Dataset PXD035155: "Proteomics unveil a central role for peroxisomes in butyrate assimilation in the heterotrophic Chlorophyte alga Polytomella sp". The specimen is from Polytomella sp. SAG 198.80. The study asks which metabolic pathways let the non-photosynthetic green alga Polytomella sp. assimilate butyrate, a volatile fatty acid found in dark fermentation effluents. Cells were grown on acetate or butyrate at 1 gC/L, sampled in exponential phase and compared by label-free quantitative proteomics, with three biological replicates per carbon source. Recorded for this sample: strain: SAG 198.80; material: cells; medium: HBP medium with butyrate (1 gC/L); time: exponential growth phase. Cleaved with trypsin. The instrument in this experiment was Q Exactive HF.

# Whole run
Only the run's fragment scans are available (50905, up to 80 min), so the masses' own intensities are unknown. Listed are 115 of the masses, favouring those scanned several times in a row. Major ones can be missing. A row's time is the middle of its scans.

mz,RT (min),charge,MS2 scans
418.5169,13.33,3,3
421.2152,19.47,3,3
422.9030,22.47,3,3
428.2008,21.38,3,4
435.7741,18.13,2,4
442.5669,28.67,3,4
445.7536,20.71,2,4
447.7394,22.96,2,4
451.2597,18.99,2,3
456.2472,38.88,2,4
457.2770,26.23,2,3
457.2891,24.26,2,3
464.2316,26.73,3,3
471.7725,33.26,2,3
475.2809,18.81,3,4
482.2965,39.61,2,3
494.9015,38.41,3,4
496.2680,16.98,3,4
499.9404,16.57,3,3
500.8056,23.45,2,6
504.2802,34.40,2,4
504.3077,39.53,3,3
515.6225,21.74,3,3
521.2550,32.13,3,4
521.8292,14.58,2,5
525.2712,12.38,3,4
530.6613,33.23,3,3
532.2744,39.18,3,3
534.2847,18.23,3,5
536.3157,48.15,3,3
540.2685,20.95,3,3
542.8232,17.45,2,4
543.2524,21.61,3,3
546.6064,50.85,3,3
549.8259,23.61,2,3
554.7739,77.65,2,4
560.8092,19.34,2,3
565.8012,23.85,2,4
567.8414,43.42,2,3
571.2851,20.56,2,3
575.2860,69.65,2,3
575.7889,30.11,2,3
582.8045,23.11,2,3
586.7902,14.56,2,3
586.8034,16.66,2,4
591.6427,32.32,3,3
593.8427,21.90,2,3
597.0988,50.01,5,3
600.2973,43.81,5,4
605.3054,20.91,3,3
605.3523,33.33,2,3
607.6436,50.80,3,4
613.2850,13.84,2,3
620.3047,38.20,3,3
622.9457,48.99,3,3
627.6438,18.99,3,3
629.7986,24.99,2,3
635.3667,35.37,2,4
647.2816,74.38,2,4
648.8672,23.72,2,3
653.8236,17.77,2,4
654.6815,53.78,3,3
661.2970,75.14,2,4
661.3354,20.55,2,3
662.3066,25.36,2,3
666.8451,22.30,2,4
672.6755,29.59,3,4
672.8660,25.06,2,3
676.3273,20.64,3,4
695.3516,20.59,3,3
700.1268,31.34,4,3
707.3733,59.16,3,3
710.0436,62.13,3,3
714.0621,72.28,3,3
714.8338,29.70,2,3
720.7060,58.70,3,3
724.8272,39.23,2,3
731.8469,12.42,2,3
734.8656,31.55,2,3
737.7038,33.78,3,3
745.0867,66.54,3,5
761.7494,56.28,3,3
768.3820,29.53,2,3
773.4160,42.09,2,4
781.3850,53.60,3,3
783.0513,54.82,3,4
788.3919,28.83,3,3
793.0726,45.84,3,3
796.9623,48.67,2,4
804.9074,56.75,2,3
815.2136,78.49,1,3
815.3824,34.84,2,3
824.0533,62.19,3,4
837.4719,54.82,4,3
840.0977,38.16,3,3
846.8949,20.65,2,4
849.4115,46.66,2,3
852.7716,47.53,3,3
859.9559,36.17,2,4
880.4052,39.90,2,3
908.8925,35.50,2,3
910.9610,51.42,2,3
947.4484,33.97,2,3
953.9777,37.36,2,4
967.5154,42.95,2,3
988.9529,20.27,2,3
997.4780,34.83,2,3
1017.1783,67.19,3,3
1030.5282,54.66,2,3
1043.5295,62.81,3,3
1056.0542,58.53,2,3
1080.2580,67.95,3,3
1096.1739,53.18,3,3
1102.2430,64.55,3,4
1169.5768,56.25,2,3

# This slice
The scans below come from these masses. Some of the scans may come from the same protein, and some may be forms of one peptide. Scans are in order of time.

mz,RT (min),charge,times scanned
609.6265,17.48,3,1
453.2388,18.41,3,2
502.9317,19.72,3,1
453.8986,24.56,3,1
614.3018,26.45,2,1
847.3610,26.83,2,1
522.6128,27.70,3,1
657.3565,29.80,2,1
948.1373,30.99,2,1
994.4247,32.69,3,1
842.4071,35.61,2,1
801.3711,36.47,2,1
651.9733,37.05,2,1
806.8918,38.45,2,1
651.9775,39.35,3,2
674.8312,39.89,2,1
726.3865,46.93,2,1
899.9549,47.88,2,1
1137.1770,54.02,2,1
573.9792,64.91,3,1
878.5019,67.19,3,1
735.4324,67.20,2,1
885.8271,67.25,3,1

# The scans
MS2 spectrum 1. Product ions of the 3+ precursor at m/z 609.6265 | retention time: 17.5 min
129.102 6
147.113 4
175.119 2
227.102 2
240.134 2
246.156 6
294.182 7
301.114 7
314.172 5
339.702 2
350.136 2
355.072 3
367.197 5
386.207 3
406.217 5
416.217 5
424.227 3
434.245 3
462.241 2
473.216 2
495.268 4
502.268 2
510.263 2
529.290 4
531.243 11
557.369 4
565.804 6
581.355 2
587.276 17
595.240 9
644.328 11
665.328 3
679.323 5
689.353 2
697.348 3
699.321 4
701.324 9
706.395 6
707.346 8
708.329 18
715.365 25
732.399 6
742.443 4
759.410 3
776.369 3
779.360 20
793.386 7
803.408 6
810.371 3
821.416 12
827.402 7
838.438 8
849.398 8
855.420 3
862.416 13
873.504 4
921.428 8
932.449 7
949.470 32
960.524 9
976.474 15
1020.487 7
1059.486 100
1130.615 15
Possible identities:
- ADNLPEKPNFNPEDAR, probability 90%
Matched peaks:
129.102 6 ?
147.113 4 ?
175.119 2 y1
227.102 2 ?
240.134 2 ?
246.156 6 y2
294.182 7 ?
301.114 7 b3
314.172 5 ?
339.702 2 ?
350.136 2 ?
355.072 3 ?
367.197 5 ?
386.207 3 ?
406.217 5 ?
416.217 5 ?
424.227 3 ?
434.245 3 ?
462.241 2 ?
473.216 2 int PNFN
495.268 4 ?
502.268 2 ?
510.263 2 ?
529.290 4 ?
531.243 11 ?
557.369 4 ?
565.804 6 ?
581.355 2 ?
587.276 17 y5
595.240 9 ?
644.328 11 ?
665.328 3 ?
679.323 5 ?
689.353 2 ?
697.348 3 ?
699.321 4 ?
701.324 9 y6
706.395 6 ?
707.346 8 y12²⁺
708.329 18 ?
715.365 25 ?
732.399 6 ?
742.443 4 ?
759.410 3 ?
776.369 3 ?
779.360 20 ?
793.386 7 ?
803.408 6 ?
810.371 3 ?
821.416 12 ?
827.402 7 ?
838.438 8 ?
849.398 8 ?
855.420 3 ?
862.416 13 ?
873.504 4 ?
921.428 8 ?
932.449 7 ?
949.470 32 ?
960.524 9 ?
976.474 15 ?
1020.487 7 ?
1059.486 100 y9
1130.615 15 ?

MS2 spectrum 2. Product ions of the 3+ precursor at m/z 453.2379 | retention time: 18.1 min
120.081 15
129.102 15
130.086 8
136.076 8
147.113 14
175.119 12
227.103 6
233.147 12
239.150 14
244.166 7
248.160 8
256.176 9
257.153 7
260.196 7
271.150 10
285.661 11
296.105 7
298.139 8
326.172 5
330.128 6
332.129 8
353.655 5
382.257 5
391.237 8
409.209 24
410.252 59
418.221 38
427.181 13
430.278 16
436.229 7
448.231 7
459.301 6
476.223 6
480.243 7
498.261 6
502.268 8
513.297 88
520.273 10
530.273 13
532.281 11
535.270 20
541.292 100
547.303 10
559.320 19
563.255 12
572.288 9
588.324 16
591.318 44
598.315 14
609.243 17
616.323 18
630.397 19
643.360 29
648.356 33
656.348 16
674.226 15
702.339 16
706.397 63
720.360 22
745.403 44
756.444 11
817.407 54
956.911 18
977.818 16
Possible identities:
- VRPGMPEAEMLK, probability 99%
Matched peaks:
120.081 15 b2-NH3²⁺
129.102 15 y1-H2O
130.086 8 y1-NH3
136.076 8 ?
147.113 14 y1
175.119 12 ?
227.103 6 ?
233.147 12 ?
239.150 14 b2-NH3
244.166 7 ?
248.160 8 ?
256.176 9 b2
257.153 7 ?
260.196 7 y2
271.150 10 b5²⁺
285.661 11 ?
296.105 7 ?
298.139 8 int PEA
326.172 5 ?
330.128 6 int EAE
332.129 8 int AEM
353.655 5 ?
382.257 5 a4
391.237 8 y3
409.209 24 y7²⁺
410.252 59 b4
418.221 38 ?
427.181 13 int PEAE
430.278 16 ?
436.229 7 ?
448.231 7 ?
459.301 6 ?
476.223 6 ?
480.243 7 ?
498.261 6 ?
502.268 8 y4-H2O
513.297 88 a5
520.273 10 y4
530.273 13 ?
532.281 11 ?
535.270 20 ?
541.292 100 b5
547.303 10 ?
559.320 19 ?
563.255 12 ?
572.288 9 ?
588.324 16 ?
591.318 44 y5
598.315 14 ?
609.243 17 ?
616.323 18 ?
630.397 19 ?
643.360 29 ?
648.356 33 ?
656.348 16 ?
674.226 15 ?
702.339 16 ?
706.397 63 ?
720.360 22 y6
745.403 44 ?
756.444 11 ?
817.407 54 y7
956.911 18 ?
977.818 16 ?

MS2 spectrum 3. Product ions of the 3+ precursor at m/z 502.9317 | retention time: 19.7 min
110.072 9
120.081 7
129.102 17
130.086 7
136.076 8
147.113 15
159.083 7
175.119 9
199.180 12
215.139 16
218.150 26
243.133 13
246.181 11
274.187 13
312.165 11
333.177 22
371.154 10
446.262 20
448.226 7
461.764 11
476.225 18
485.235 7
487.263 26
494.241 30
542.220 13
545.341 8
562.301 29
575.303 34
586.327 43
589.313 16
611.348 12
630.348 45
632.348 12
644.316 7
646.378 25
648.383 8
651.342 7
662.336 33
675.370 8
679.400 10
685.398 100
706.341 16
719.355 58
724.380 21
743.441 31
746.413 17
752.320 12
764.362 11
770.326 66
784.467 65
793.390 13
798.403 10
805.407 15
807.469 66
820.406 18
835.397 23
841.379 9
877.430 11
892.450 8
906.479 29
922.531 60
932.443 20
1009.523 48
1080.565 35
Possible identities:
- IESPASDPVHLDVK, probability 99%
Matched peaks:
110.072 9 imm H
120.081 7 ?
129.102 17 y1-H2O
130.086 7 y1-NH3
136.076 8 ?
147.113 15 y1
159.083 7 ?
175.119 9 ?
199.180 12 ?
215.139 16 a2
218.150 26 ?
243.133 13 b2
246.181 11 y2
274.187 13 ?
312.165 11 ?
333.177 22 ?
371.154 10 ?
446.262 20 ?
448.226 7 ?
461.764 11 ?
476.225 18 ?
485.235 7 ?
487.263 26 ?
494.241 30 ?
542.220 13 ?
545.341 8 ?
562.301 29 ?
575.303 34 ?
586.327 43 ?
589.313 16 y11²⁺
611.348 12 y5
630.348 45 ?
632.348 12 ?
644.316 7 ?
646.378 25 ?
648.383 8 ?
651.342 7 ?
662.336 33 ?
675.370 8 ?
679.400 10 ?
685.398 100 ?
706.341 16 ?
719.355 58 ?
724.380 21 ?
743.441 31 ?
746.413 17 ?
752.320 12 ?
764.362 11 ?
770.326 66 ?
784.467 65 ?
793.390 13 ?
798.403 10 ?
805.407 15 ?
807.469 66 y7
820.406 18 ?
835.397 23 ?
841.379 9 ?
877.430 11 ?
892.450 8 ?
906.479 29 ?
922.531 60 ?
932.443 20 ?
1009.523 48 y9
1080.565 35 y10

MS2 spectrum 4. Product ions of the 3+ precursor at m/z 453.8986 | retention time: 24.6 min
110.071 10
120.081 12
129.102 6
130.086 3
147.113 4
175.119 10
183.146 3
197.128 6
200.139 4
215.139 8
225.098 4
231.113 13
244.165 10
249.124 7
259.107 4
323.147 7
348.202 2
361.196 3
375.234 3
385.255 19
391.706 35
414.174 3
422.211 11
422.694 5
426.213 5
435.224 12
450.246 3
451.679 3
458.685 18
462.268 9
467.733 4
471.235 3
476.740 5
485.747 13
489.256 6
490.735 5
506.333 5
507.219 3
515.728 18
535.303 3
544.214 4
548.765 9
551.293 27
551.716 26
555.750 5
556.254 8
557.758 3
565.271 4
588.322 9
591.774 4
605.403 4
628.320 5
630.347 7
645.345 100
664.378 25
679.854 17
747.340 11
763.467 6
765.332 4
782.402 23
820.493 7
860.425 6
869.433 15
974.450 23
Possible identities:
- EFLTSHGVQWR, probability 99%
Matched peaks:
110.071 10 imm H
120.081 12 imm F
129.102 6 ?
130.086 3 ?
147.113 4 ?
175.119 10 y1
183.146 3 ?
197.128 6 int LT-H2O
200.139 4 ?
215.139 8 int LT
225.098 4 int SH
231.113 13 ?
244.165 10 ?
249.124 7 a2
259.107 4 b2-H2O
323.147 7 ?
348.202 2 ?
361.196 3 y2
375.234 3 ?
385.255 19 ?
391.706 35 y6²⁺
414.174 3 ?
422.211 11 int HGVQ
422.694 5 ?
426.213 5 y7-H2O²⁺
435.224 12 y7²⁺
450.246 3 ?
451.679 3 ?
458.685 18 ?
462.268 9 ?
467.733 4 ?
471.235 3 int GVQW
476.740 5 y8-H2O²⁺
485.747 13 y8²⁺
489.256 6 y3
490.735 5 ?
506.333 5 ?
507.219 3 ?
515.728 18 ?
535.303 3 ?
544.214 4 ?
548.765 9 ?
551.293 27 ?
551.716 26 ?
555.750 5 ?
556.254 8 ?
557.758 3 ?
565.271 4 ?
588.322 9 y4
591.774 4 ?
605.403 4 ?
628.320 5 y5-NH3
630.347 7 ?
645.345 100 y5
664.378 25 ?
679.854 17 ?
747.340 11 ?
763.467 6 ?
765.332 4 ?
782.402 23 y6
820.493 7 ?
860.425 6 ?
869.433 15 y7
974.450 23 ?
Likely also present: SGGTVFVLK, charge 2, m/z 454.27; its peaks: y1 147.113, y4 506.333, y5 605.403, y7 763.467, y8 820.493

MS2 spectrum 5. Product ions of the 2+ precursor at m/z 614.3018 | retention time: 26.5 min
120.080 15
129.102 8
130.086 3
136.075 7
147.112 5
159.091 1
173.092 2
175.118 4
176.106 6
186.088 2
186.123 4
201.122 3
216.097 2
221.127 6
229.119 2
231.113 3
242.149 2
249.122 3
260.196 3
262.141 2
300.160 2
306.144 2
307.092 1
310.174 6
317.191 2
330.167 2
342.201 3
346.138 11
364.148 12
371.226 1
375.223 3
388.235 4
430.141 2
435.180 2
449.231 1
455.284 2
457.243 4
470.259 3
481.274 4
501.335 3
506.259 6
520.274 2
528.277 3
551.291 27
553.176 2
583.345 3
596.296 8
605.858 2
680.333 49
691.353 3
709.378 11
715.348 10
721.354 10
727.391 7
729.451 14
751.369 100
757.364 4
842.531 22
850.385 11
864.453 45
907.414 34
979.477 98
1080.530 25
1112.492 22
Possible identities:
- FTDLAEYAAAR, probability 99%
Matched peaks:
120.080 15 imm F
129.102 8 ?
130.086 3 ?
136.075 7 imm Y
147.112 5 ?
159.091 1 ?
173.092 2 ?
175.118 4 y1
176.106 6 ?
186.088 2 ?
186.123 4 ?
201.122 3 int DL-CO
216.097 2 ?
221.127 6 a2
229.119 2 int DL
231.113 3 b2-H2O
242.149 2 ?
249.122 3 b2
260.196 3 ?
262.141 2 ?
300.160 2 ?
306.144 2 int YAA
307.092 1 ?
310.174 6 ?
317.191 2 y3
330.167 2 int TDL
342.201 3 ?
346.138 11 b3-H2O
364.148 12 b3
371.226 1 ?
375.223 3 ?
388.235 4 ?
430.141 2 ?
435.180 2 ?
449.231 1 ?
455.284 2 ?
457.243 4 ?
470.259 3 ?
481.274 4 ?
501.335 3 ?
506.259 6 ?
520.274 2 ?
528.277 3 ?
551.291 27 y5
553.176 2 ?
583.345 3 ?
596.296 8 ?
605.858 2 ?
680.333 49 y6
691.353 3 ?
709.378 11 ?
715.348 10 ?
721.354 10 ?
727.391 7 ?
729.451 14 ?
751.369 100 y7
757.364 4 ?
842.531 22 ?
850.385 11 ?
864.453 45 y8
907.414 34 ?
979.477 98 y9
1080.530 25 y10
1112.492 22 ?
Likely also present: EAGKLDLIQLK, charge 2, m/z 614.37; its peaks: y1 147.112, y2 260.196, y4 501.335, b7 727.391, y6 729.451, y7 842.531

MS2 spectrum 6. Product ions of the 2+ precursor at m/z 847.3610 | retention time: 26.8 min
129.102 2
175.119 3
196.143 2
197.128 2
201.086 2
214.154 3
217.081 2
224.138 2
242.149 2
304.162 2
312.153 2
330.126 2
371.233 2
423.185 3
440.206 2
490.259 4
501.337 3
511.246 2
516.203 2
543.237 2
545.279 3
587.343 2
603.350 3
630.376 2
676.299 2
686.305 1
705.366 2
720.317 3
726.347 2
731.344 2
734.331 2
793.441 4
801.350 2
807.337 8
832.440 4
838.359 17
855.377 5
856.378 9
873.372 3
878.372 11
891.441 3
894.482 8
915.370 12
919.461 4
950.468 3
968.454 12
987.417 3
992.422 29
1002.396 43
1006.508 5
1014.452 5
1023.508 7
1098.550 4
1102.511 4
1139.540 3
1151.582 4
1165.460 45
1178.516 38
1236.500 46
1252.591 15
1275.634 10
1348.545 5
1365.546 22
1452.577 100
Possible identities:
- AEEWWNASSEAEER, probability 99%
Matched peaks:
129.102 2 ?
175.119 3 y1
196.143 2 ?
197.128 2 ?
201.086 2 b2
214.154 3 ?
217.081 2 ?
224.138 2 ?
242.149 2 ?
304.162 2 y2
312.153 2 ?
330.126 2 b3
371.233 2 ?
423.185 3 ?
440.206 2 ?
490.259 4 ?
501.337 3 ?
511.246 2 ?
516.203 2 b4
543.237 2 ?
545.279 3 ?
587.343 2 ?
603.350 3 ?
630.376 2 ?
676.299 2 ?
686.305 1 ?
705.366 2 ?
720.317 3 y6
726.347 2 ?
731.344 2 ?
734.331 2 ?
793.441 4 ?
801.350 2 ?
807.337 8 y7
832.440 4 ?
838.359 17 parent-H2O²⁺
855.377 5 ?
856.378 9 ?
873.372 3 ?
878.372 11 y8
891.441 3 ?
894.482 8 ?
915.370 12 ?
919.461 4 ?
950.468 3 ?
968.454 12 ?
987.417 3 ?
992.422 29 y9
1002.396 43 ?
1006.508 5 ?
1014.452 5 ?
1023.508 7 ?
1098.550 4 ?
1102.511 4 ?
1139.540 3 ?
1151.582 4 ?
1165.460 45 ?
1178.516 38 y10
1236.500 46 ?
1252.591 15 ?
1275.634 10 ?
1348.545 5 ?
1365.546 22 ?
1452.577 100 ?

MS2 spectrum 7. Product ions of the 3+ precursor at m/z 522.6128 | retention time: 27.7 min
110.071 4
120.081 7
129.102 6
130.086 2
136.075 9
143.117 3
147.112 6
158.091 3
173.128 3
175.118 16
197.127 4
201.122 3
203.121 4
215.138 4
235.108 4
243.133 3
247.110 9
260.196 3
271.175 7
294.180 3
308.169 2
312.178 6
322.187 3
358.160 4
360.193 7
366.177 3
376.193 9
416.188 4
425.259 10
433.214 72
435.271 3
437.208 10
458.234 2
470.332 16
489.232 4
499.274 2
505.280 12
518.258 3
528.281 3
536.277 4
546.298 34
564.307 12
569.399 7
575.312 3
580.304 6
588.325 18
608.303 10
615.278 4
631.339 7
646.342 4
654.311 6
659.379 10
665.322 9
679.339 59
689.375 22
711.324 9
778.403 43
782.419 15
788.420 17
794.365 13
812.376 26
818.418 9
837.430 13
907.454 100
Possible identities:
- LEDLHAVEIIGGGSR, probability 99%
Matched peaks:
110.071 4 imm H
120.081 7 ?
129.102 6 ?
130.086 2 ?
136.075 9 ?
143.117 3 ?
147.112 6 ?
158.091 3 y1-NH3
173.128 3 ?
175.118 16 y1
197.127 4 ?
201.122 3 ?
203.121 4 ?
215.138 4 a2
235.108 4 ?
243.133 3 b2
247.110 9 ?
260.196 3 ?
271.175 7 ?
294.180 3 ?
308.169 2 int HAV
312.178 6 ?
322.187 3 int LHA
358.160 4 b3
360.193 7 ?
366.177 3 int DLH
376.193 9 y4
416.188 4 y5-NH3
425.259 10 ?
433.214 72 y5
435.271 3 ?
437.208 10 ?
458.234 2 ?
470.332 16 ?
489.232 4 ?
499.274 2 ?
505.280 12 ?
518.258 3 ?
528.281 3 ?
536.277 4 ?
546.298 34 y6
564.307 12 ?
569.399 7 ?
575.312 3 ?
580.304 6 a5
588.325 18 ?
608.303 10 b5
615.278 4 ?
631.339 7 ?
646.342 4 ?
654.311 6 ?
659.379 10 y7
665.322 9 ?
679.339 59 b6
689.375 22 ?
711.324 9 ?
778.403 43 b7
782.419 15 ?
788.420 17 y8
794.365 13 ?
812.376 26 ?
818.418 9 ?
837.430 13 ?
907.454 100 b8

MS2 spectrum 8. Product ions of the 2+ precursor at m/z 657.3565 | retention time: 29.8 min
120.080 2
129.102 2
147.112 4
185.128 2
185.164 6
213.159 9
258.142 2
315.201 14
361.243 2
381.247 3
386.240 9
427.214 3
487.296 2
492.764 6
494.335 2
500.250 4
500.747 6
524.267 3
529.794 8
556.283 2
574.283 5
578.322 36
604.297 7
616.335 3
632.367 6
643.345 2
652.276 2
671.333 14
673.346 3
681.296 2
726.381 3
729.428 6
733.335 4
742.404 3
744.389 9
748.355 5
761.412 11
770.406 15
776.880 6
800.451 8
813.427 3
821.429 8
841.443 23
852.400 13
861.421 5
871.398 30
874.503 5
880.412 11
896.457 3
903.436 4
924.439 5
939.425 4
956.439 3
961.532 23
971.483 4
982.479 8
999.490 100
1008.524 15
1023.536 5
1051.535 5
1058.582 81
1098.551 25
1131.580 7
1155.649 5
Possible identities:
- TGPPSLEFVAPAK, probability 99%
Matched peaks:
120.080 2 imm F
129.102 2 y1-H2O
147.112 4 y1
185.128 2 ?
185.164 6 ?
213.159 9 ?
258.142 2 ?
315.201 14 y3
361.243 2 ?
381.247 3 ?
386.240 9 y4
427.214 3 int PSLE
487.296 2 ?
492.764 6 ?
494.335 2 ?
500.250 4 ?
500.747 6 ?
524.267 3 int PPSLE
529.794 8 y10²⁺
556.283 2 ?
574.283 5 int PSLEF
578.322 36 y11²⁺
604.297 7 ?
616.335 3 ?
632.367 6 y6
643.345 2 ?
652.276 2 ?
671.333 14 int PPSLEF
673.346 3 ?
681.296 2 ?
726.381 3 ?
729.428 6 ?
733.335 4 ?
742.404 3 ?
744.389 9 y7-NH3
748.355 5 ?
761.412 11 y7
770.406 15 ?
776.880 6 ?
800.451 8 ?
813.427 3 ?
821.429 8 ?
841.443 23 ?
852.400 13 ?
861.421 5 ?
871.398 30 ?
874.503 5 y8
880.412 11 ?
896.457 3 ?
903.436 4 ?
924.439 5 ?
939.425 4 ?
956.439 3 ?
961.532 23 y9
971.483 4 ?
982.479 8 ?
999.490 100 ?
1008.524 15 ?
1023.536 5 ?
1051.535 5 ?
1058.582 81 y10
1098.551 25 ?
1131.580 7 ?
1155.649 5 y11

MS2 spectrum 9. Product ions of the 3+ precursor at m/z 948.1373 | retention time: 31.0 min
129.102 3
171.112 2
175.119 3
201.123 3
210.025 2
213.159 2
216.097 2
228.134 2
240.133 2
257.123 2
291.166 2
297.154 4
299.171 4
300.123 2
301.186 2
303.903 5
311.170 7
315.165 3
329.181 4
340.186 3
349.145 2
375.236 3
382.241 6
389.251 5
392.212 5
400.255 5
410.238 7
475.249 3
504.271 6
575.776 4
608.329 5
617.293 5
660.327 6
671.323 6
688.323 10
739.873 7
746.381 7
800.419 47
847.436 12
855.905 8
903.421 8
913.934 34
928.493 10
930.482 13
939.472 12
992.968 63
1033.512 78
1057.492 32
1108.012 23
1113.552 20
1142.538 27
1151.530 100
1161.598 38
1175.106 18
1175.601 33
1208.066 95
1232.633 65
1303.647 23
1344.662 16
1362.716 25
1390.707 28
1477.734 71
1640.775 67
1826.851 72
Possible identities:
- LGGTVLSTESAGEYSSAAKGETLEDTIR, probability 99%
Matched peaks:
129.102 3 ?
171.112 2 b2
175.119 3 y1
201.123 3 int TV
210.025 2 ?
213.159 2 int VL
216.097 2 int GGT
228.134 2 b3
240.133 2 ?
257.123 2 ?
291.166 2 ?
297.154 4 int KGE-H2O
299.171 4 ?
300.123 2 ?
301.186 2 a4
303.903 5 ?
311.170 7 b4-H2O
315.165 3 int KGE
329.181 4 b4
340.186 3 ?
349.145 2 ?
375.236 3 ?
382.241 6 ?
389.251 5 y3
392.212 5 ?
400.255 5 ?
410.238 7 b5-H2O
475.249 3 ?
504.271 6 y4
575.776 4 ?
608.329 5 ?
617.293 5 ?
660.327 6 ?
671.323 6 ?
688.323 10 ?
739.873 7 ?
746.381 7 ?
800.419 47 ?
847.436 12 y7
855.905 8 ?
903.421 8 ?
913.934 34 y17²⁺
928.493 10 ?
930.482 13 ?
939.472 12 ?
992.968 63 y19²⁺
1033.512 78 y9
1057.492 32 y20²⁺
1108.012 23 y21²⁺
1113.552 20 ?
1142.538 27 y22-H2O²⁺
1151.530 100 y22²⁺
1161.598 38 y10
1175.106 18 ?
1175.601 33 ?
1208.066 95 y23²⁺
1232.633 65 y11
1303.647 23 ?
1344.662 16 ?
1362.716 25 ?
1390.707 28 y13
1477.734 71 y14
1640.775 67 y15
1826.851 72 y17

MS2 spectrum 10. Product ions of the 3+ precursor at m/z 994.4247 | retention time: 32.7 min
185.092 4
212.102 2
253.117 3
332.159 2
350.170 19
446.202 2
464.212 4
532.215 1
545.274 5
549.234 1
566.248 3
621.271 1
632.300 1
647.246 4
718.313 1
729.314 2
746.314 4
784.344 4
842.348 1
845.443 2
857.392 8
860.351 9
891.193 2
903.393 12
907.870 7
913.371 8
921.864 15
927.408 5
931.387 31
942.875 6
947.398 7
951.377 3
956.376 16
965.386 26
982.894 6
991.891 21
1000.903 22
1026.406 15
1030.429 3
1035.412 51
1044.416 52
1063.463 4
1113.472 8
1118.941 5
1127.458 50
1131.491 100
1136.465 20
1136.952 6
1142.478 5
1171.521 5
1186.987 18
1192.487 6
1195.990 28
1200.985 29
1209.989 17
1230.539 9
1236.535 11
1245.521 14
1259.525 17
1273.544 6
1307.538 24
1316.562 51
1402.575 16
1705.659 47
Possible identities:
- EMDRDVNAPNMETSDHSASPSFVNPSF, probability 99%
Matched peaks:
185.092 4 int SP
212.102 2 int PN
253.117 3 y2
332.159 2 y3-H2O
350.170 19 y3
446.202 2 y4-H2O
464.212 4 y4
532.215 1 b4
545.274 5 y5-H2O
549.234 1 ?
566.248 3 ?
621.271 1 ?
632.300 1 ?
647.246 4 b5
718.313 1 a6
729.314 2 ?
746.314 4 b6
784.344 4 ?
842.348 1 b7-H2O
845.443 2 ?
857.392 8 ?
860.351 9 b7
891.193 2 ?
903.393 12 a8
907.870 7 ?
913.371 8 b8-H2O
921.864 15 b16²⁺
927.408 5 ?
931.387 31 b8
942.875 6 ?
947.398 7 ?
951.377 3 ?
956.376 16 b17-H2O²⁺
965.386 26 b17²⁺
982.894 6 ?
991.891 21 b18-H2O²⁺
1000.903 22 b18²⁺
1026.406 15 ?
1030.429 3 ?
1035.412 51 b19-H2O²⁺
1044.416 52 b19²⁺
1063.463 4 ?
1113.472 8 ?
1118.941 5 ?
1127.458 50 b21-H2O²⁺
1131.491 100 ?
1136.465 20 b21²⁺
1136.952 6 ?
1142.478 5 b10
1171.521 5 ?
1186.987 18 ?
1192.487 6 ?
1195.990 28 ?
1200.985 29 b22-H2O²⁺
1209.989 17 b22²⁺
1230.539 9 ?
1236.535 11 ?
1245.521 14 ?
1259.525 17 b23²⁺
1273.544 6 b11
1307.538 24 b24-H2O²⁺
1316.562 51 b24²⁺
1402.575 16 b12
1705.659 47 b15

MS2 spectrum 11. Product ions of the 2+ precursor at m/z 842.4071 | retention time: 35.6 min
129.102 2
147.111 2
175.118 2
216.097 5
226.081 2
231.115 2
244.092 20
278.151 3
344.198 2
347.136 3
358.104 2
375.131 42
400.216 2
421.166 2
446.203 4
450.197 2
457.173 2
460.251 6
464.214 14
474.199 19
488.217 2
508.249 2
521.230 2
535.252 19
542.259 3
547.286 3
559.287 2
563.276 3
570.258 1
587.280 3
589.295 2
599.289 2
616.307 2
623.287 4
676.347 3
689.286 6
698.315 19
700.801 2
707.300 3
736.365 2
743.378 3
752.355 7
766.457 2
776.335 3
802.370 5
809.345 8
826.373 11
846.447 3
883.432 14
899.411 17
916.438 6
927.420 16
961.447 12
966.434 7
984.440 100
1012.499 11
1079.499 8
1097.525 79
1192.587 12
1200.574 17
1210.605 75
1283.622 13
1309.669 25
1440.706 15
Possible identities:
- GYIM(ox)STLFYEPSTR via the M+3 peak, probability 75%
Matched peaks:
129.102 2 ?
147.111 2 ?
175.118 2 y1
216.097 5 ?
226.081 2 ?
231.115 2 ?
244.092 20 ?
278.151 3 ?
344.198 2 ?
347.136 3 ?
358.104 2 ?
375.131 42 ?
400.216 2 ?
421.166 2 ?
446.203 4 ?
450.197 2 ?
457.173 2 ?
460.251 6 y4
464.214 14 ?
474.199 19 ?
488.217 2 ?
508.249 2 ?
521.230 2 ?
535.252 19 ?
542.259 3 ?
547.286 3 ?
559.287 2 ?
563.276 3 ?
570.258 1 ?
587.280 3 ?
589.295 2 y5
599.289 2 ?
616.307 2 ?
623.287 4 ?
676.347 3 ?
689.286 6 ?
698.315 19 ?
700.801 2 ?
707.300 3 ?
736.365 2 ?
743.378 3 ?
752.355 7 y6
766.457 2 ?
776.335 3 ?
802.370 5 ?
809.345 8 ?
826.373 11 ?
846.447 3 ?
883.432 14 ?
899.411 17 y7
916.438 6 ?
927.420 16 ?
961.447 12 ?
966.434 7 ?
984.440 100 ?
1012.499 11 y8
1079.499 8 ?
1097.525 79 ?
1192.587 12 ?
1200.574 17 y10
1210.605 75 ?
1283.622 13 y11-CH4SO
1309.669 25 ?
1440.706 15 ?

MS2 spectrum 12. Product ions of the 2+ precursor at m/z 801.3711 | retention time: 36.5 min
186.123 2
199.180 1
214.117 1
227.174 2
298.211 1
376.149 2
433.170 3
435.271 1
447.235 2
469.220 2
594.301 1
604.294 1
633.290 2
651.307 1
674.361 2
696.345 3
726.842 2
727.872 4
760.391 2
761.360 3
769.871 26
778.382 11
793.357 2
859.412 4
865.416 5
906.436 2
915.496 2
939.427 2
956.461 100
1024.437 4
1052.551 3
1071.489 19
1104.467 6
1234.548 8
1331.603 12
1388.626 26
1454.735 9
Possible identities:
- NVGPYDPYNLYMR, probability 99%
Matched peaks:
186.123 2 a2
199.180 1 ?
214.117 1 b2
227.174 2 ?
298.211 1 ?
376.149 2 int PYD
433.170 3 int GPYD
435.271 1 ?
447.235 2 ?
469.220 2 y3
594.301 1 ?
604.294 1 ?
633.290 2 ?
651.307 1 int PYNLY
674.361 2 ?
696.345 3 y5
726.842 2 ?
727.872 4 ?
760.391 2 ?
761.360 3 ?
769.871 26 ?
778.382 11 ?
793.357 2 ?
859.412 4 y6
865.416 5 ?
906.436 2 ?
915.496 2 ?
939.427 2 y7-NH3
956.461 100 y7
1024.437 4 ?
1052.551 3 ?
1071.489 19 y8
1104.467 6 ?
1234.548 8 y9
1331.603 12 y10
1388.626 26 y11
1454.735 9 ?

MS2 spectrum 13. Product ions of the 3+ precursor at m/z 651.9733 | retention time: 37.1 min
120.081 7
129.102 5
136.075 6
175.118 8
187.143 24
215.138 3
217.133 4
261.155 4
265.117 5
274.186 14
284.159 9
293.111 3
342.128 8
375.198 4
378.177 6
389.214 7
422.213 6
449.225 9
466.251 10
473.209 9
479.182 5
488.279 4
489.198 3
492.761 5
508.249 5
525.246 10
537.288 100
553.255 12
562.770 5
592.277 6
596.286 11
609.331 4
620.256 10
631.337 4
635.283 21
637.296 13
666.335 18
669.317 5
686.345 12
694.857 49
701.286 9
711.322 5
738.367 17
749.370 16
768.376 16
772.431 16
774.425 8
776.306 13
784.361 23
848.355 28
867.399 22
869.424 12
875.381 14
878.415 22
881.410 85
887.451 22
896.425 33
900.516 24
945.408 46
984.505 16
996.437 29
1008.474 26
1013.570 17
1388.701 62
Possible identities:
- GVHGAMLTEIPFEYM(ox)SR, probability 90%
Matched peaks:
120.081 7 imm F
129.102 5 a2
136.075 6 imm Y
175.118 8 y1
187.143 24 ?
215.138 3 ?
217.133 4 ?
261.155 4 ?
265.117 5 ?
274.186 14 ?
284.159 9 ?
293.111 3 ?
342.128 8 ?
375.198 4 ?
378.177 6 ?
389.214 7 ?
422.213 6 b5
449.225 9 ?
466.251 10 ?
473.209 9 y7²⁺
479.182 5 ?
488.279 4 ?
489.198 3 ?
492.761 5 ?
508.249 5 y4-CH4SO
525.246 10 ?
537.288 100 ?
553.255 12 b6
562.770 5 ?
592.277 6 ?
596.286 11 ?
609.331 4 ?
620.256 10 ?
631.337 4 ?
635.283 21 ?
637.296 13 ?
666.335 18 b7
669.317 5 ?
686.345 12 ?
694.857 49 ?
701.286 9 y5
711.322 5 ?
738.367 17 ?
749.370 16 b8-H2O
768.376 16 ?
772.431 16 ?
774.425 8 ?
776.306 13 ?
784.361 23 y6-CH4SO
848.355 28 y6
867.399 22 ?
869.424 12 ?
875.381 14 ?
878.415 22 b9-H2O
881.410 85 y7-CH4SO
887.451 22 ?
896.425 33 b9
900.516 24 ?
945.408 46 y7
984.505 16 ?
996.437 29 ?
1008.474 26 ?
1013.570 17 ?
1388.701 62 ?

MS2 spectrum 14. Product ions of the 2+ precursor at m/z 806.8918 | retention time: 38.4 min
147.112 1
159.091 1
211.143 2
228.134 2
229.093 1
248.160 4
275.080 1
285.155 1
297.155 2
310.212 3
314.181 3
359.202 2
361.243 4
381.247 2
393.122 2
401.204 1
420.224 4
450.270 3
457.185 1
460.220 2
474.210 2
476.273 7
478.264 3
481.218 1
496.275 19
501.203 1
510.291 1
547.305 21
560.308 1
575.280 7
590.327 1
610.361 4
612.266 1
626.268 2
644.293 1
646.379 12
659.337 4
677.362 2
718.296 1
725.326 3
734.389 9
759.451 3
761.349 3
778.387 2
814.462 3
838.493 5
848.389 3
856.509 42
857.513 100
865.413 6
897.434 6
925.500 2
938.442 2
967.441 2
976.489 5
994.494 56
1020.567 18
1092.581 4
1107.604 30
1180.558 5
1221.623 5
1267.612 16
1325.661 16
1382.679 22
Possible identities:
- VGSTSWPYGSGIWSK via the M+1 peak, probability 99%
Matched peaks:
147.112 1 y1
159.091 1 imm W
211.143 2 ?
228.134 2 ?
229.093 1 ?
248.160 4 ?
275.080 1 ?
285.155 1 ?
297.155 2 ?
310.212 3 ?
314.181 3 ?
359.202 2 ?
361.243 4 ?
381.247 2 ?
393.122 2 ?
401.204 1 ?
420.224 4 y3
450.270 3 ?
457.185 1 ?
460.220 2 ?
474.210 2 ?
476.273 7 ?
478.264 3 ?
481.218 1 ?
496.275 19 ?
501.203 1 ?
510.291 1 ?
547.305 21 ?
560.308 1 ?
575.280 7 int PYGSGI
590.327 1 y5
610.361 4 ?
612.266 1 ?
626.268 2 ?
644.293 1 ?
646.379 12 ?
659.337 4 ?
677.362 2 y6
718.296 1 ?
725.326 3 ?
734.389 9 y7
759.451 3 ?
761.349 3 ?
778.387 2 ?
814.462 3 ?
838.493 5 ?
848.389 3 ?
856.509 42 ?
857.513 100 ?
865.413 6 ?
897.434 6 y8
925.500 2 ?
938.442 2 ?
967.441 2 ?
976.489 5 y9-H2O
994.494 56 y9
1020.567 18 ?
1092.581 4 ?
1107.604 30 ?
1180.558 5 y10
1221.623 5 ?
1267.612 16 y11
1325.661 16 ?
1382.679 22 ?

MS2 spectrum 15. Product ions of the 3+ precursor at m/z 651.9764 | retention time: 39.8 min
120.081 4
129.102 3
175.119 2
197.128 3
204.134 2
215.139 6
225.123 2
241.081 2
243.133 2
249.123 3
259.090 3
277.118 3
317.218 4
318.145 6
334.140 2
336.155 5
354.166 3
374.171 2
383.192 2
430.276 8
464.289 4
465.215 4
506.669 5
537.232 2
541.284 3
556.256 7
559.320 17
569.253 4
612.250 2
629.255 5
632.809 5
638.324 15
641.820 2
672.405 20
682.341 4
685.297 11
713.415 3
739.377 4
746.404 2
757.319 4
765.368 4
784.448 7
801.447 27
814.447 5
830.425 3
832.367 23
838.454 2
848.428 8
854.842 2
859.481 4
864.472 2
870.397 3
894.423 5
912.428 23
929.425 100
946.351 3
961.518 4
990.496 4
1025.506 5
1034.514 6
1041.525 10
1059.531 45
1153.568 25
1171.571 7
Possible identities:
- GVHGAM(ox)LTEIPFEYMSR, probability 99%
Matched peaks:
120.081 4 imm F
129.102 3 a2
175.119 2 y1
197.128 3 ?
204.134 2 ?
215.139 6 ?
225.123 2 ?
241.081 2 ?
243.133 2 ?
249.123 3 ?
259.090 3 ?
277.118 3 ?
317.218 4 ?
318.145 6 ?
334.140 2 ?
336.155 5 ?
354.166 3 ?
374.171 2 int PFE
383.192 2 b8-H2O²⁺
430.276 8 ?
464.289 4 ?
465.215 4 y7²⁺
506.669 5 ?
537.232 2 int PFEY
541.284 3 ?
556.256 7 y4
559.320 17 ?
569.253 4 b6
612.250 2 ?
629.255 5 ?
632.809 5 ?
638.324 15 ?
641.820 2 ?
672.405 20 ?
682.341 4 b7
685.297 11 y5
713.415 3 ?
739.377 4 ?
746.404 2 ?
757.319 4 ?
765.368 4 b8-H2O
784.448 7 ?
801.447 27 ?
814.447 5 ?
830.425 3 ?
832.367 23 y6
838.454 2 ?
848.428 8 b9-CH4SO
854.842 2 ?
859.481 4 ?
864.472 2 ?
870.397 3 ?
894.423 5 b9-H2O
912.428 23 b9
929.425 100 y7
946.351 3 ?
961.518 4 b10-CH4SO
990.496 4 ?
1025.506 5 b10
1034.514 6 ?
1041.525 10 ?
1059.531 45 ?
1153.568 25 ?
1171.571 7 ?
Likely also present: ELEEEIEALAR, charge 2, m/z 651.33; its peaks: b2 243.133, y4 430.276, y5 559.320, y6 672.405, y7 801.447, y9 1059.531

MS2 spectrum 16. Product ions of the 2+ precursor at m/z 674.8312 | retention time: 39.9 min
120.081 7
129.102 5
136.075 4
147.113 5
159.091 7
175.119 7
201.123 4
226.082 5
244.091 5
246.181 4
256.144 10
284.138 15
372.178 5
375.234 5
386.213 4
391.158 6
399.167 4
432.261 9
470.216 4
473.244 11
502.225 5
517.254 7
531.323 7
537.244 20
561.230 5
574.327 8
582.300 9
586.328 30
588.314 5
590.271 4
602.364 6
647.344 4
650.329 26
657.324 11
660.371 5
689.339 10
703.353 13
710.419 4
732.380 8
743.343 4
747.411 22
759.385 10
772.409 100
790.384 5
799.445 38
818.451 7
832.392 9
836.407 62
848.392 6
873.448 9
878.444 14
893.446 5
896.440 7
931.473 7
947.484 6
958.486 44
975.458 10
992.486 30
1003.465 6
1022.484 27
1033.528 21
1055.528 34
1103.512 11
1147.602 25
Possible identities:
- ENLNMSDLWVK, probability 90%
Matched peaks:
120.081 7 ?
129.102 5 y1-H2O
136.075 4 ?
147.113 5 y1
159.091 7 imm W
175.119 7 ?
201.123 4 ?
226.082 5 b2-H2O
244.091 5 b2
246.181 4 y2
256.144 10 ?
284.138 15 ?
372.178 5 ?
375.234 5 ?
386.213 4 ?
391.158 6 ?
399.167 4 ?
432.261 9 y3
470.216 4 ?
473.244 11 ?
502.225 5 ?
517.254 7 ?
531.323 7 ?
537.244 20 ?
561.230 5 ?
574.327 8 ?
582.300 9 ?
586.328 30 ?
588.314 5 ?
590.271 4 ?
602.364 6 ?
647.344 4 ?
650.329 26 ?
657.324 11 ?
660.371 5 y5
689.339 10 ?
703.353 13 ?
710.419 4 ?
732.380 8 ?
743.343 4 ?
747.411 22 ?
759.385 10 ?
772.409 100 ?
790.384 5 ?
799.445 38 ?
818.451 7 ?
832.392 9 ?
836.407 62 ?
848.392 6 ?
873.448 9 ?
878.444 14 y7
893.446 5 ?
896.440 7 ?
931.473 7 ?
947.484 6 ?
958.486 44 ?
975.458 10 y8-NH3
992.486 30 y8
1003.465 6 ?
1022.484 27 ?
1033.528 21 ?
1055.528 34 ?
1103.512 11 ?
1147.602 25 ?

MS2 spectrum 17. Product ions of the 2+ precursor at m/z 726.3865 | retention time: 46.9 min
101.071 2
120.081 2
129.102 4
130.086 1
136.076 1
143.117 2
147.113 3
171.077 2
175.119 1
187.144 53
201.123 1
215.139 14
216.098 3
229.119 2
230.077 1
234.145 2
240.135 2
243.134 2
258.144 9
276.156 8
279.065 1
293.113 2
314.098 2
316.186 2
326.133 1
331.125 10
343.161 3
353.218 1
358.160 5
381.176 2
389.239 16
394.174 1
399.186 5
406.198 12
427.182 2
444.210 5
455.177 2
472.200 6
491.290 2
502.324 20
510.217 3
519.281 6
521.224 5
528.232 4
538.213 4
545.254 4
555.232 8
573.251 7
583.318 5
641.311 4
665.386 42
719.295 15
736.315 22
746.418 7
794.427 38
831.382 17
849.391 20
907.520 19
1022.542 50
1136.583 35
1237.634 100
Possible identities:
- TITNDLEYLIEK, probability 99%
Matched peaks:
101.071 2 ?
120.081 2 ?
129.102 4 y1-H2O
130.086 1 y1-NH3
136.076 1 imm Y
143.117 2 ?
147.113 3 y1
171.077 2 ?
175.119 1 ?
187.144 53 a2
201.123 1 int DL-CO
215.139 14 b2
216.098 3 int TN
229.119 2 int DL
230.077 1 int ND
234.145 2 ?
240.135 2 ?
243.134 2 int LE
258.144 9 y2-H2O
276.156 8 y2
279.065 1 ?
293.113 2 int EY
314.098 2 ?
316.186 2 b3
326.133 1 ?
331.125 10 int TND
343.161 3 int NDL
353.218 1 ?
358.160 5 int DLE
381.176 2 ?
389.239 16 y3
394.174 1 ?
399.186 5 ?
406.198 12 int LEY
427.182 2 ?
444.210 5 int ITND
455.177 2 ?
472.200 6 ?
491.290 2 ?
502.324 20 y4
510.217 3 ?
519.281 6 int LEYL
521.224 5 int DLEY
528.232 4 b5-NH3
538.213 4 ?
545.254 4 b5
555.232 8 ?
573.251 7 ?
583.318 5 ?
641.311 4 b6-NH3
665.386 42 y5
719.295 15 ?
736.315 22 ?
746.418 7 ?
794.427 38 y6
831.382 17 ?
849.391 20 ?
907.520 19 y7
1022.542 50 y8
1136.583 35 y9
1237.634 100 y10

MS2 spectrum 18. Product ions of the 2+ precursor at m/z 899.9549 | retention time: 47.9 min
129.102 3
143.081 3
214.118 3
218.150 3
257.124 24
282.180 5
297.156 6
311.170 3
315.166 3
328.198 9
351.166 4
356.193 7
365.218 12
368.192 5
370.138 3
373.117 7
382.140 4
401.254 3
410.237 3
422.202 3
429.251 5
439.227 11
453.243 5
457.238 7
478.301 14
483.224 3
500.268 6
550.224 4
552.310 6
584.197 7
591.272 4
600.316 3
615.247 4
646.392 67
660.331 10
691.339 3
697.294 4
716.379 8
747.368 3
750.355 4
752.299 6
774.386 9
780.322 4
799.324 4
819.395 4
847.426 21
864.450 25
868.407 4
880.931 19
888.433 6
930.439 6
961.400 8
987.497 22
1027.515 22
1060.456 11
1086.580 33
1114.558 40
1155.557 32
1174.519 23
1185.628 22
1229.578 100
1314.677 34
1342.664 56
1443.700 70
Possible identities:
- AANVTIDSYW(diox)PALFAK, probability 90%
Matched peaks:
129.102 3 y1-H2O
143.081 3 b2
214.118 3 int NV
218.150 3 y2
257.124 24 b3
282.180 5 int PAL
297.156 6 int NVT-H2O
311.170 3 ?
315.166 3 int NVT
328.198 9 a4
351.166 4 ?
356.193 7 b4
365.218 12 y3
368.192 5 ?
370.138 3 ?
373.117 7 ?
382.140 4 int YW(diox)
401.254 3 ?
410.237 3 ?
422.202 3 ?
429.251 5 int PALF
439.227 11 b5-H2O
453.243 5 ?
457.238 7 b5
478.301 14 y4
483.224 3 ?
500.268 6 ?
550.224 4 int YW(diox)PA
552.310 6 b6-H2O
584.197 7 int DSYW(diox)
591.272 4 ?
600.316 3 ?
615.247 4 ?
646.392 67 y6
660.331 10 ?
691.339 3 ?
697.294 4 ?
716.379 8 ?
747.368 3 ?
750.355 4 ?
752.299 6 ?
774.386 9 ?
780.322 4 ?
799.324 4 ?
819.395 4 ?
847.426 21 y7-NH3
864.450 25 y7
868.407 4 ?
880.931 19 ?
888.433 6 ?
930.439 6 ?
961.400 8 ?
987.497 22 ?
1027.515 22 y8
1060.456 11 ?
1086.580 33 ?
1114.558 40 y9
1155.557 32 ?
1174.519 23 ?
1185.628 22 ?
1229.578 100 y10
1314.677 34 ?
1342.664 56 y11
1443.700 70 y12

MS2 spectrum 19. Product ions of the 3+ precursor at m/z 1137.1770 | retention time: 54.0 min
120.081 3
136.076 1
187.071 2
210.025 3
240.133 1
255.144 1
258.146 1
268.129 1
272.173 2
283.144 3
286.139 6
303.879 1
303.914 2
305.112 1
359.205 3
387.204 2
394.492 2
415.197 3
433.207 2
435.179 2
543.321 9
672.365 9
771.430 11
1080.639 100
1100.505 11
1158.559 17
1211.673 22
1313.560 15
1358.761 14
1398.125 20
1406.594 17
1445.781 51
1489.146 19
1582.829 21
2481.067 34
Possible identities: unknown

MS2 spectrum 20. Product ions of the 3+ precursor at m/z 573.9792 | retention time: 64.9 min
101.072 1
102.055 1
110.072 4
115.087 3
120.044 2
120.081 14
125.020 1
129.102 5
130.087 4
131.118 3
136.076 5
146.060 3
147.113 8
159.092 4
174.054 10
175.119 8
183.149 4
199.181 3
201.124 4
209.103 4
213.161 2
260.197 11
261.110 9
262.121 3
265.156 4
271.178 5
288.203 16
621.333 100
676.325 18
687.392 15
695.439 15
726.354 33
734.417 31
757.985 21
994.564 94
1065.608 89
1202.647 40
Possible identities:
- AADFIHAFLLGFEIR, probability 99%
Matched peaks:
101.072 1 ?
102.055 1 imm E
110.072 4 imm H
115.087 3 a2
120.044 2 ?
120.081 14 imm F
125.020 1 ?
129.102 5 ?
130.087 4 ?
131.118 3 ?
136.076 5 ?
146.060 3 ?
147.113 8 ?
159.092 4 ?
174.054 10 ?
175.119 8 y1
183.149 4 ?
199.181 3 ?
201.124 4 ?
209.103 4 int HA
213.161 2 ?
260.197 11 ?
261.110 9 ?
262.121 3 ?
265.156 4 ?
271.178 5 y2-NH3
288.203 16 y2
621.333 100 y5
676.325 18 ?
687.392 15 ?
695.439 15 ?
726.354 33 b7
734.417 31 y6
757.985 21 ?
994.564 94 y8
1065.608 89 y9
1202.647 40 y10

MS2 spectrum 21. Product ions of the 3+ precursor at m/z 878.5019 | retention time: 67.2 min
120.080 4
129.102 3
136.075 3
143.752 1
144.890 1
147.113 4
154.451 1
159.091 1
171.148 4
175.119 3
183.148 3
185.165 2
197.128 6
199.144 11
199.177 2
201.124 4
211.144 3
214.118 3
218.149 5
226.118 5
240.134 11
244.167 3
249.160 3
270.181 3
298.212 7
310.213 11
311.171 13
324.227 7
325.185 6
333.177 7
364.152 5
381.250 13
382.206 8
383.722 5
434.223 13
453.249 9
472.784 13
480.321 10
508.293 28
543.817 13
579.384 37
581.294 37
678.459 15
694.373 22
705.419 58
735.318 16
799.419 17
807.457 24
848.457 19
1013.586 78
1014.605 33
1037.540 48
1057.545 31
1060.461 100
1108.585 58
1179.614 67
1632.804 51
Possible identities:
- VVVPVLAPGAVPAAAAAAATEILFTDAK, probability 90%
Matched peaks:
120.080 4 imm F
129.102 3 y1-H2O
136.075 3 ?
143.752 1 ?
144.890 1 ?
147.113 4 y1
154.451 1 ?
159.091 1 ?
171.148 4 a2
175.119 3 ?
183.148 3 ?
185.165 2 ?
197.128 6 ?
199.144 11 b2
199.177 2 ?
201.124 4 y2-NH3
211.144 3 ?
214.118 3 int AAA
218.149 5 y2
226.118 5 int APG
240.134 11 int PAA
244.167 3 ?
249.160 3 ?
270.181 3 ?
298.212 7 b3
310.213 11 int PVL
311.171 13 int PAAA
324.227 7 ?
325.185 6 int PGAV
333.177 7 y3
364.152 5 int FTD
381.250 13 int PVLA
382.206 8 int PAAAA
383.722 5 ?
434.223 13 y4
453.249 9 ?
472.784 13 ?
480.321 10 ?
508.293 28 ?
543.817 13 ?
579.384 37 ?
581.294 37 y5
678.459 15 b7
694.373 22 y6
705.419 58 ?
735.318 16 ?
799.419 17 ?
807.457 24 y7
848.457 19 ?
1013.586 78 ?
1014.605 33 ?
1037.540 48 y9
1057.545 31 ?
1060.461 100 ?
1108.585 58 y10
1179.614 67 y11
1632.804 51 ?

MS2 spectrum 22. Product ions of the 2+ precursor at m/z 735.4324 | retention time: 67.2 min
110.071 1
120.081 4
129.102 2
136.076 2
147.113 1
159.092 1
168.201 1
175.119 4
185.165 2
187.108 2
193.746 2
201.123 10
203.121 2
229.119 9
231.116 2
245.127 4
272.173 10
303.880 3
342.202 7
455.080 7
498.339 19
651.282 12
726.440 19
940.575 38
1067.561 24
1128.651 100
Possible identities:
- DLISTTILDLIPR, probability 99%
Matched peaks:
110.071 1 ?
120.081 4 ?
129.102 2 ?
136.076 2 ?
147.113 1 ?
159.092 1 ?
168.201 1 ?
175.119 4 y1
185.165 2 ?
187.108 2 ?
193.746 2 ?
201.123 10 a2
203.121 2 ?
229.119 9 b2
231.116 2 ?
245.127 4 ?
272.173 10 y2
303.880 3 ?
342.202 7 b3
455.080 7 ?
498.339 19 y4
651.282 12 ?
726.440 19 y6
940.575 38 y8
1067.561 24 ?
1128.651 100 y10

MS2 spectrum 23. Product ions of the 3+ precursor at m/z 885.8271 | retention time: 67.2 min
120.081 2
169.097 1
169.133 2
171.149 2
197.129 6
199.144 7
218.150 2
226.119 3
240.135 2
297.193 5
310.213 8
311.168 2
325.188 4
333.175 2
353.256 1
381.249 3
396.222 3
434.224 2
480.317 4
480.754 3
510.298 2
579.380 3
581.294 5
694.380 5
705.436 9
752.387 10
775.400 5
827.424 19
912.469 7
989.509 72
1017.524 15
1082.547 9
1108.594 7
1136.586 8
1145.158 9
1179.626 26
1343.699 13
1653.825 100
Possible identities:
- VVVPVLAPGAVPAAAAAAATEILFTDAK with a sodium ion in place of a proton (+21.982 Da) (unlocalised), probability 40%
Matched peaks:
120.081 2 imm F
169.097 1 int AP
169.133 2 int VP-CO
171.149 2 a2
197.129 6 int VP
199.144 7 b2
218.150 2 y2
226.119 3 int APG
240.135 2 int PAA
297.193 5 ?
310.213 8 int PVL
311.168 2 int PAAA
325.188 4 int PGAV
333.175 2 y3
353.256 1 ?
381.249 3 int PVLA
396.222 3 ?
434.224 2 y4
480.317 4 ?
480.754 3 ?
510.298 2 ?
579.380 3 ?
581.294 5 y5
694.380 5 y6
705.436 9 ?
752.387 10 ?
775.400 5 ?
827.424 19 y17²⁺
912.469 7 y19²⁺
989.509 72 y21²⁺
1017.524 15 ?
1082.547 9 ?
1108.594 7 ?
1136.586 8 ?
1145.158 9 ?
1179.626 26 y25²⁺
1343.699 13 y13
1653.825 100 y17

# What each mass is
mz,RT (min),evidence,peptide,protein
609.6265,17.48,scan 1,ADNLPEKPNFNPEDAR,K Homology domain-containing protein (A0A7S0V6H5)
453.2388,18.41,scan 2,VRPGMPEAEMLK,aspartate carbamoyltransferase (A0A7S0YB25)
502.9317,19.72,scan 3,IESPASDPVHLDVK,Uncharacterized protein (A0A7S0YJX5)
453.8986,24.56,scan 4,EFLTSHGVQWR,aspartate carbamoyltransferase (A0A7S0YB25)
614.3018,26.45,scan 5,FTDLAEYAAAR,aspartate carbamoyltransferase (A0A7S0YB25)
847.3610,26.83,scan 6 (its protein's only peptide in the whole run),AEEWWNASSEAEER,Uncharacterized protein (A0A7S0YN40) (rests on one peptide)
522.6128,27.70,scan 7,LEDLHAVEIIGGGSR,Uncharacterized protein (A0A7S0YJX5)
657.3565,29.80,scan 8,TGPPSLEFVAPAK,Limiting CO2-inducible protein B/C beta carbonyic anhydrase domain-containing protein (A0A7S0YBD0)
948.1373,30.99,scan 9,LGGTVLSTESAGEYSSAAKGETLEDTIR,aspartate carbamoyltransferase (A0A7S0YB25)
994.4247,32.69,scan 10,EMDRDVNAPNMETSDHSASPSFVNPSF,Limiting CO2-inducible protein B/C beta carbonyic anhydrase domain-containing protein (A0A7S0YBD0)
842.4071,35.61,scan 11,GYIM(ox)STLFYEPSTR via the M+3 peak (uncertain),"aspartate carbamoyltransferase (A0A7S0YB25), if the peptide is right"
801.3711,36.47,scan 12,NVGPYDPYNLYMR,Limiting CO2-inducible protein B/C beta carbonyic anhydrase domain-containing protein (A0A7S0YBD0)
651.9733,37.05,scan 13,GVHGAMLTEIPFEYM(ox)SR,Limiting CO2-inducible protein B/C beta carbonyic anhydrase domain-containing protein (A0A7S0YBD0)
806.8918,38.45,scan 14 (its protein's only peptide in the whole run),VGSTSWPYGSGIWSK via the M+1 peak,Tryptophan synthase beta chain-like PALP domain-containing protein (A0A7S0UTX5) (rests on one peptide)
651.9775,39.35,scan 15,GVHGAM(ox)LTEIPFEYMSR,Limiting CO2-inducible protein B/C beta carbonyic anhydrase domain-containing protein (A0A7S0YBD0)
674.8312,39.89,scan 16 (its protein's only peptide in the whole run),ENLNMSDLWVK,Tryptophan synthase beta chain-like PALP domain-containing protein (A0A7S0UTX5) (rests on one peptide)
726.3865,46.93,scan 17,TITNDLEYLIEK,Limiting CO2-inducible protein B/C beta carbonyic anhydrase domain-containing protein (A0A7S0YBD0)
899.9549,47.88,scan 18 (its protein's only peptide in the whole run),AANVTIDSYW(diox)PALFAK,60S acidic ribosomal protein P1 (A0A7S0VDF7) (rests on one peptide)
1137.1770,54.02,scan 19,no label,-
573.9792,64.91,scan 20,AADFIHAFLLGFEIR,K Homology domain-containing protein (A0A7S0V6H5)
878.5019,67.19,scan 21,VVVPVLAPGAVPAAAAAAATEILFTDAK,Uncharacterized protein (A0A7S0YJX5)
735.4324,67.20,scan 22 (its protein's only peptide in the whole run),DLISTTILDLIPR,Uncharacterized protein (A0A7S0YGH0) (rests on one peptide)
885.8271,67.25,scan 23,"VVVPVLAPGAVPAAAAAAATEILFTDAK, carrying a sodium ion in place of a proton (+21.982 Da) at an undetermined site (only a guess)","Uncharacterized protein (A0A7S0YJX5), if the peptide is right"

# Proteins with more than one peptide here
- Scans 1 and 20: 2 peptides of K Homology domain-containing protein (PPAR00522_LOCUS13757, A0A7S0V6H5, Polytomella parva). These scans cover residues 22-37 and 103-117 of its 217 residues.
- Scans 2, 4, 5 and 9: 4 peptides of aspartate carbamoyltransferase (PPAR00522_LOCUS6711, A0A7S0YB25, Polytomella parva). These scans cover residues 79-90, 116-143, 249-259 and 284-294 of its 368 residues. Scan 11 may belong here too.
- Scans 3, 7 and 21: 3 peptides of Uncharacterized protein (PPAR00522_LOCUS10705, A0A7S0YJX5, Polytomella parva). These scans cover residues 176-203, 273-287 and 375-388 of its 794 residues. Scan 23 may belong here too.
- Scans 8, 10, 12, 13, 15 and 17: 5 peptides of Limiting CO2-inducible protein B/C beta carbonyic anhydrase domain-containing protein (PPAR00522_LOCUS7207, A0A7S0YBD0, Polytomella parva). These scans cover residues 49-61, 261-272, 299-311, 355-371 and 429-455 of its 455 residues.
- Scans 14 and 16: 2 peptides of Tryptophan synthase beta chain-like PALP domain-containing protein (PPAR00522_LOCUS4656, A0A7S0UTX5, Polytomella parva). These scans cover residues 110-124 and 156-166 of its 273 residues.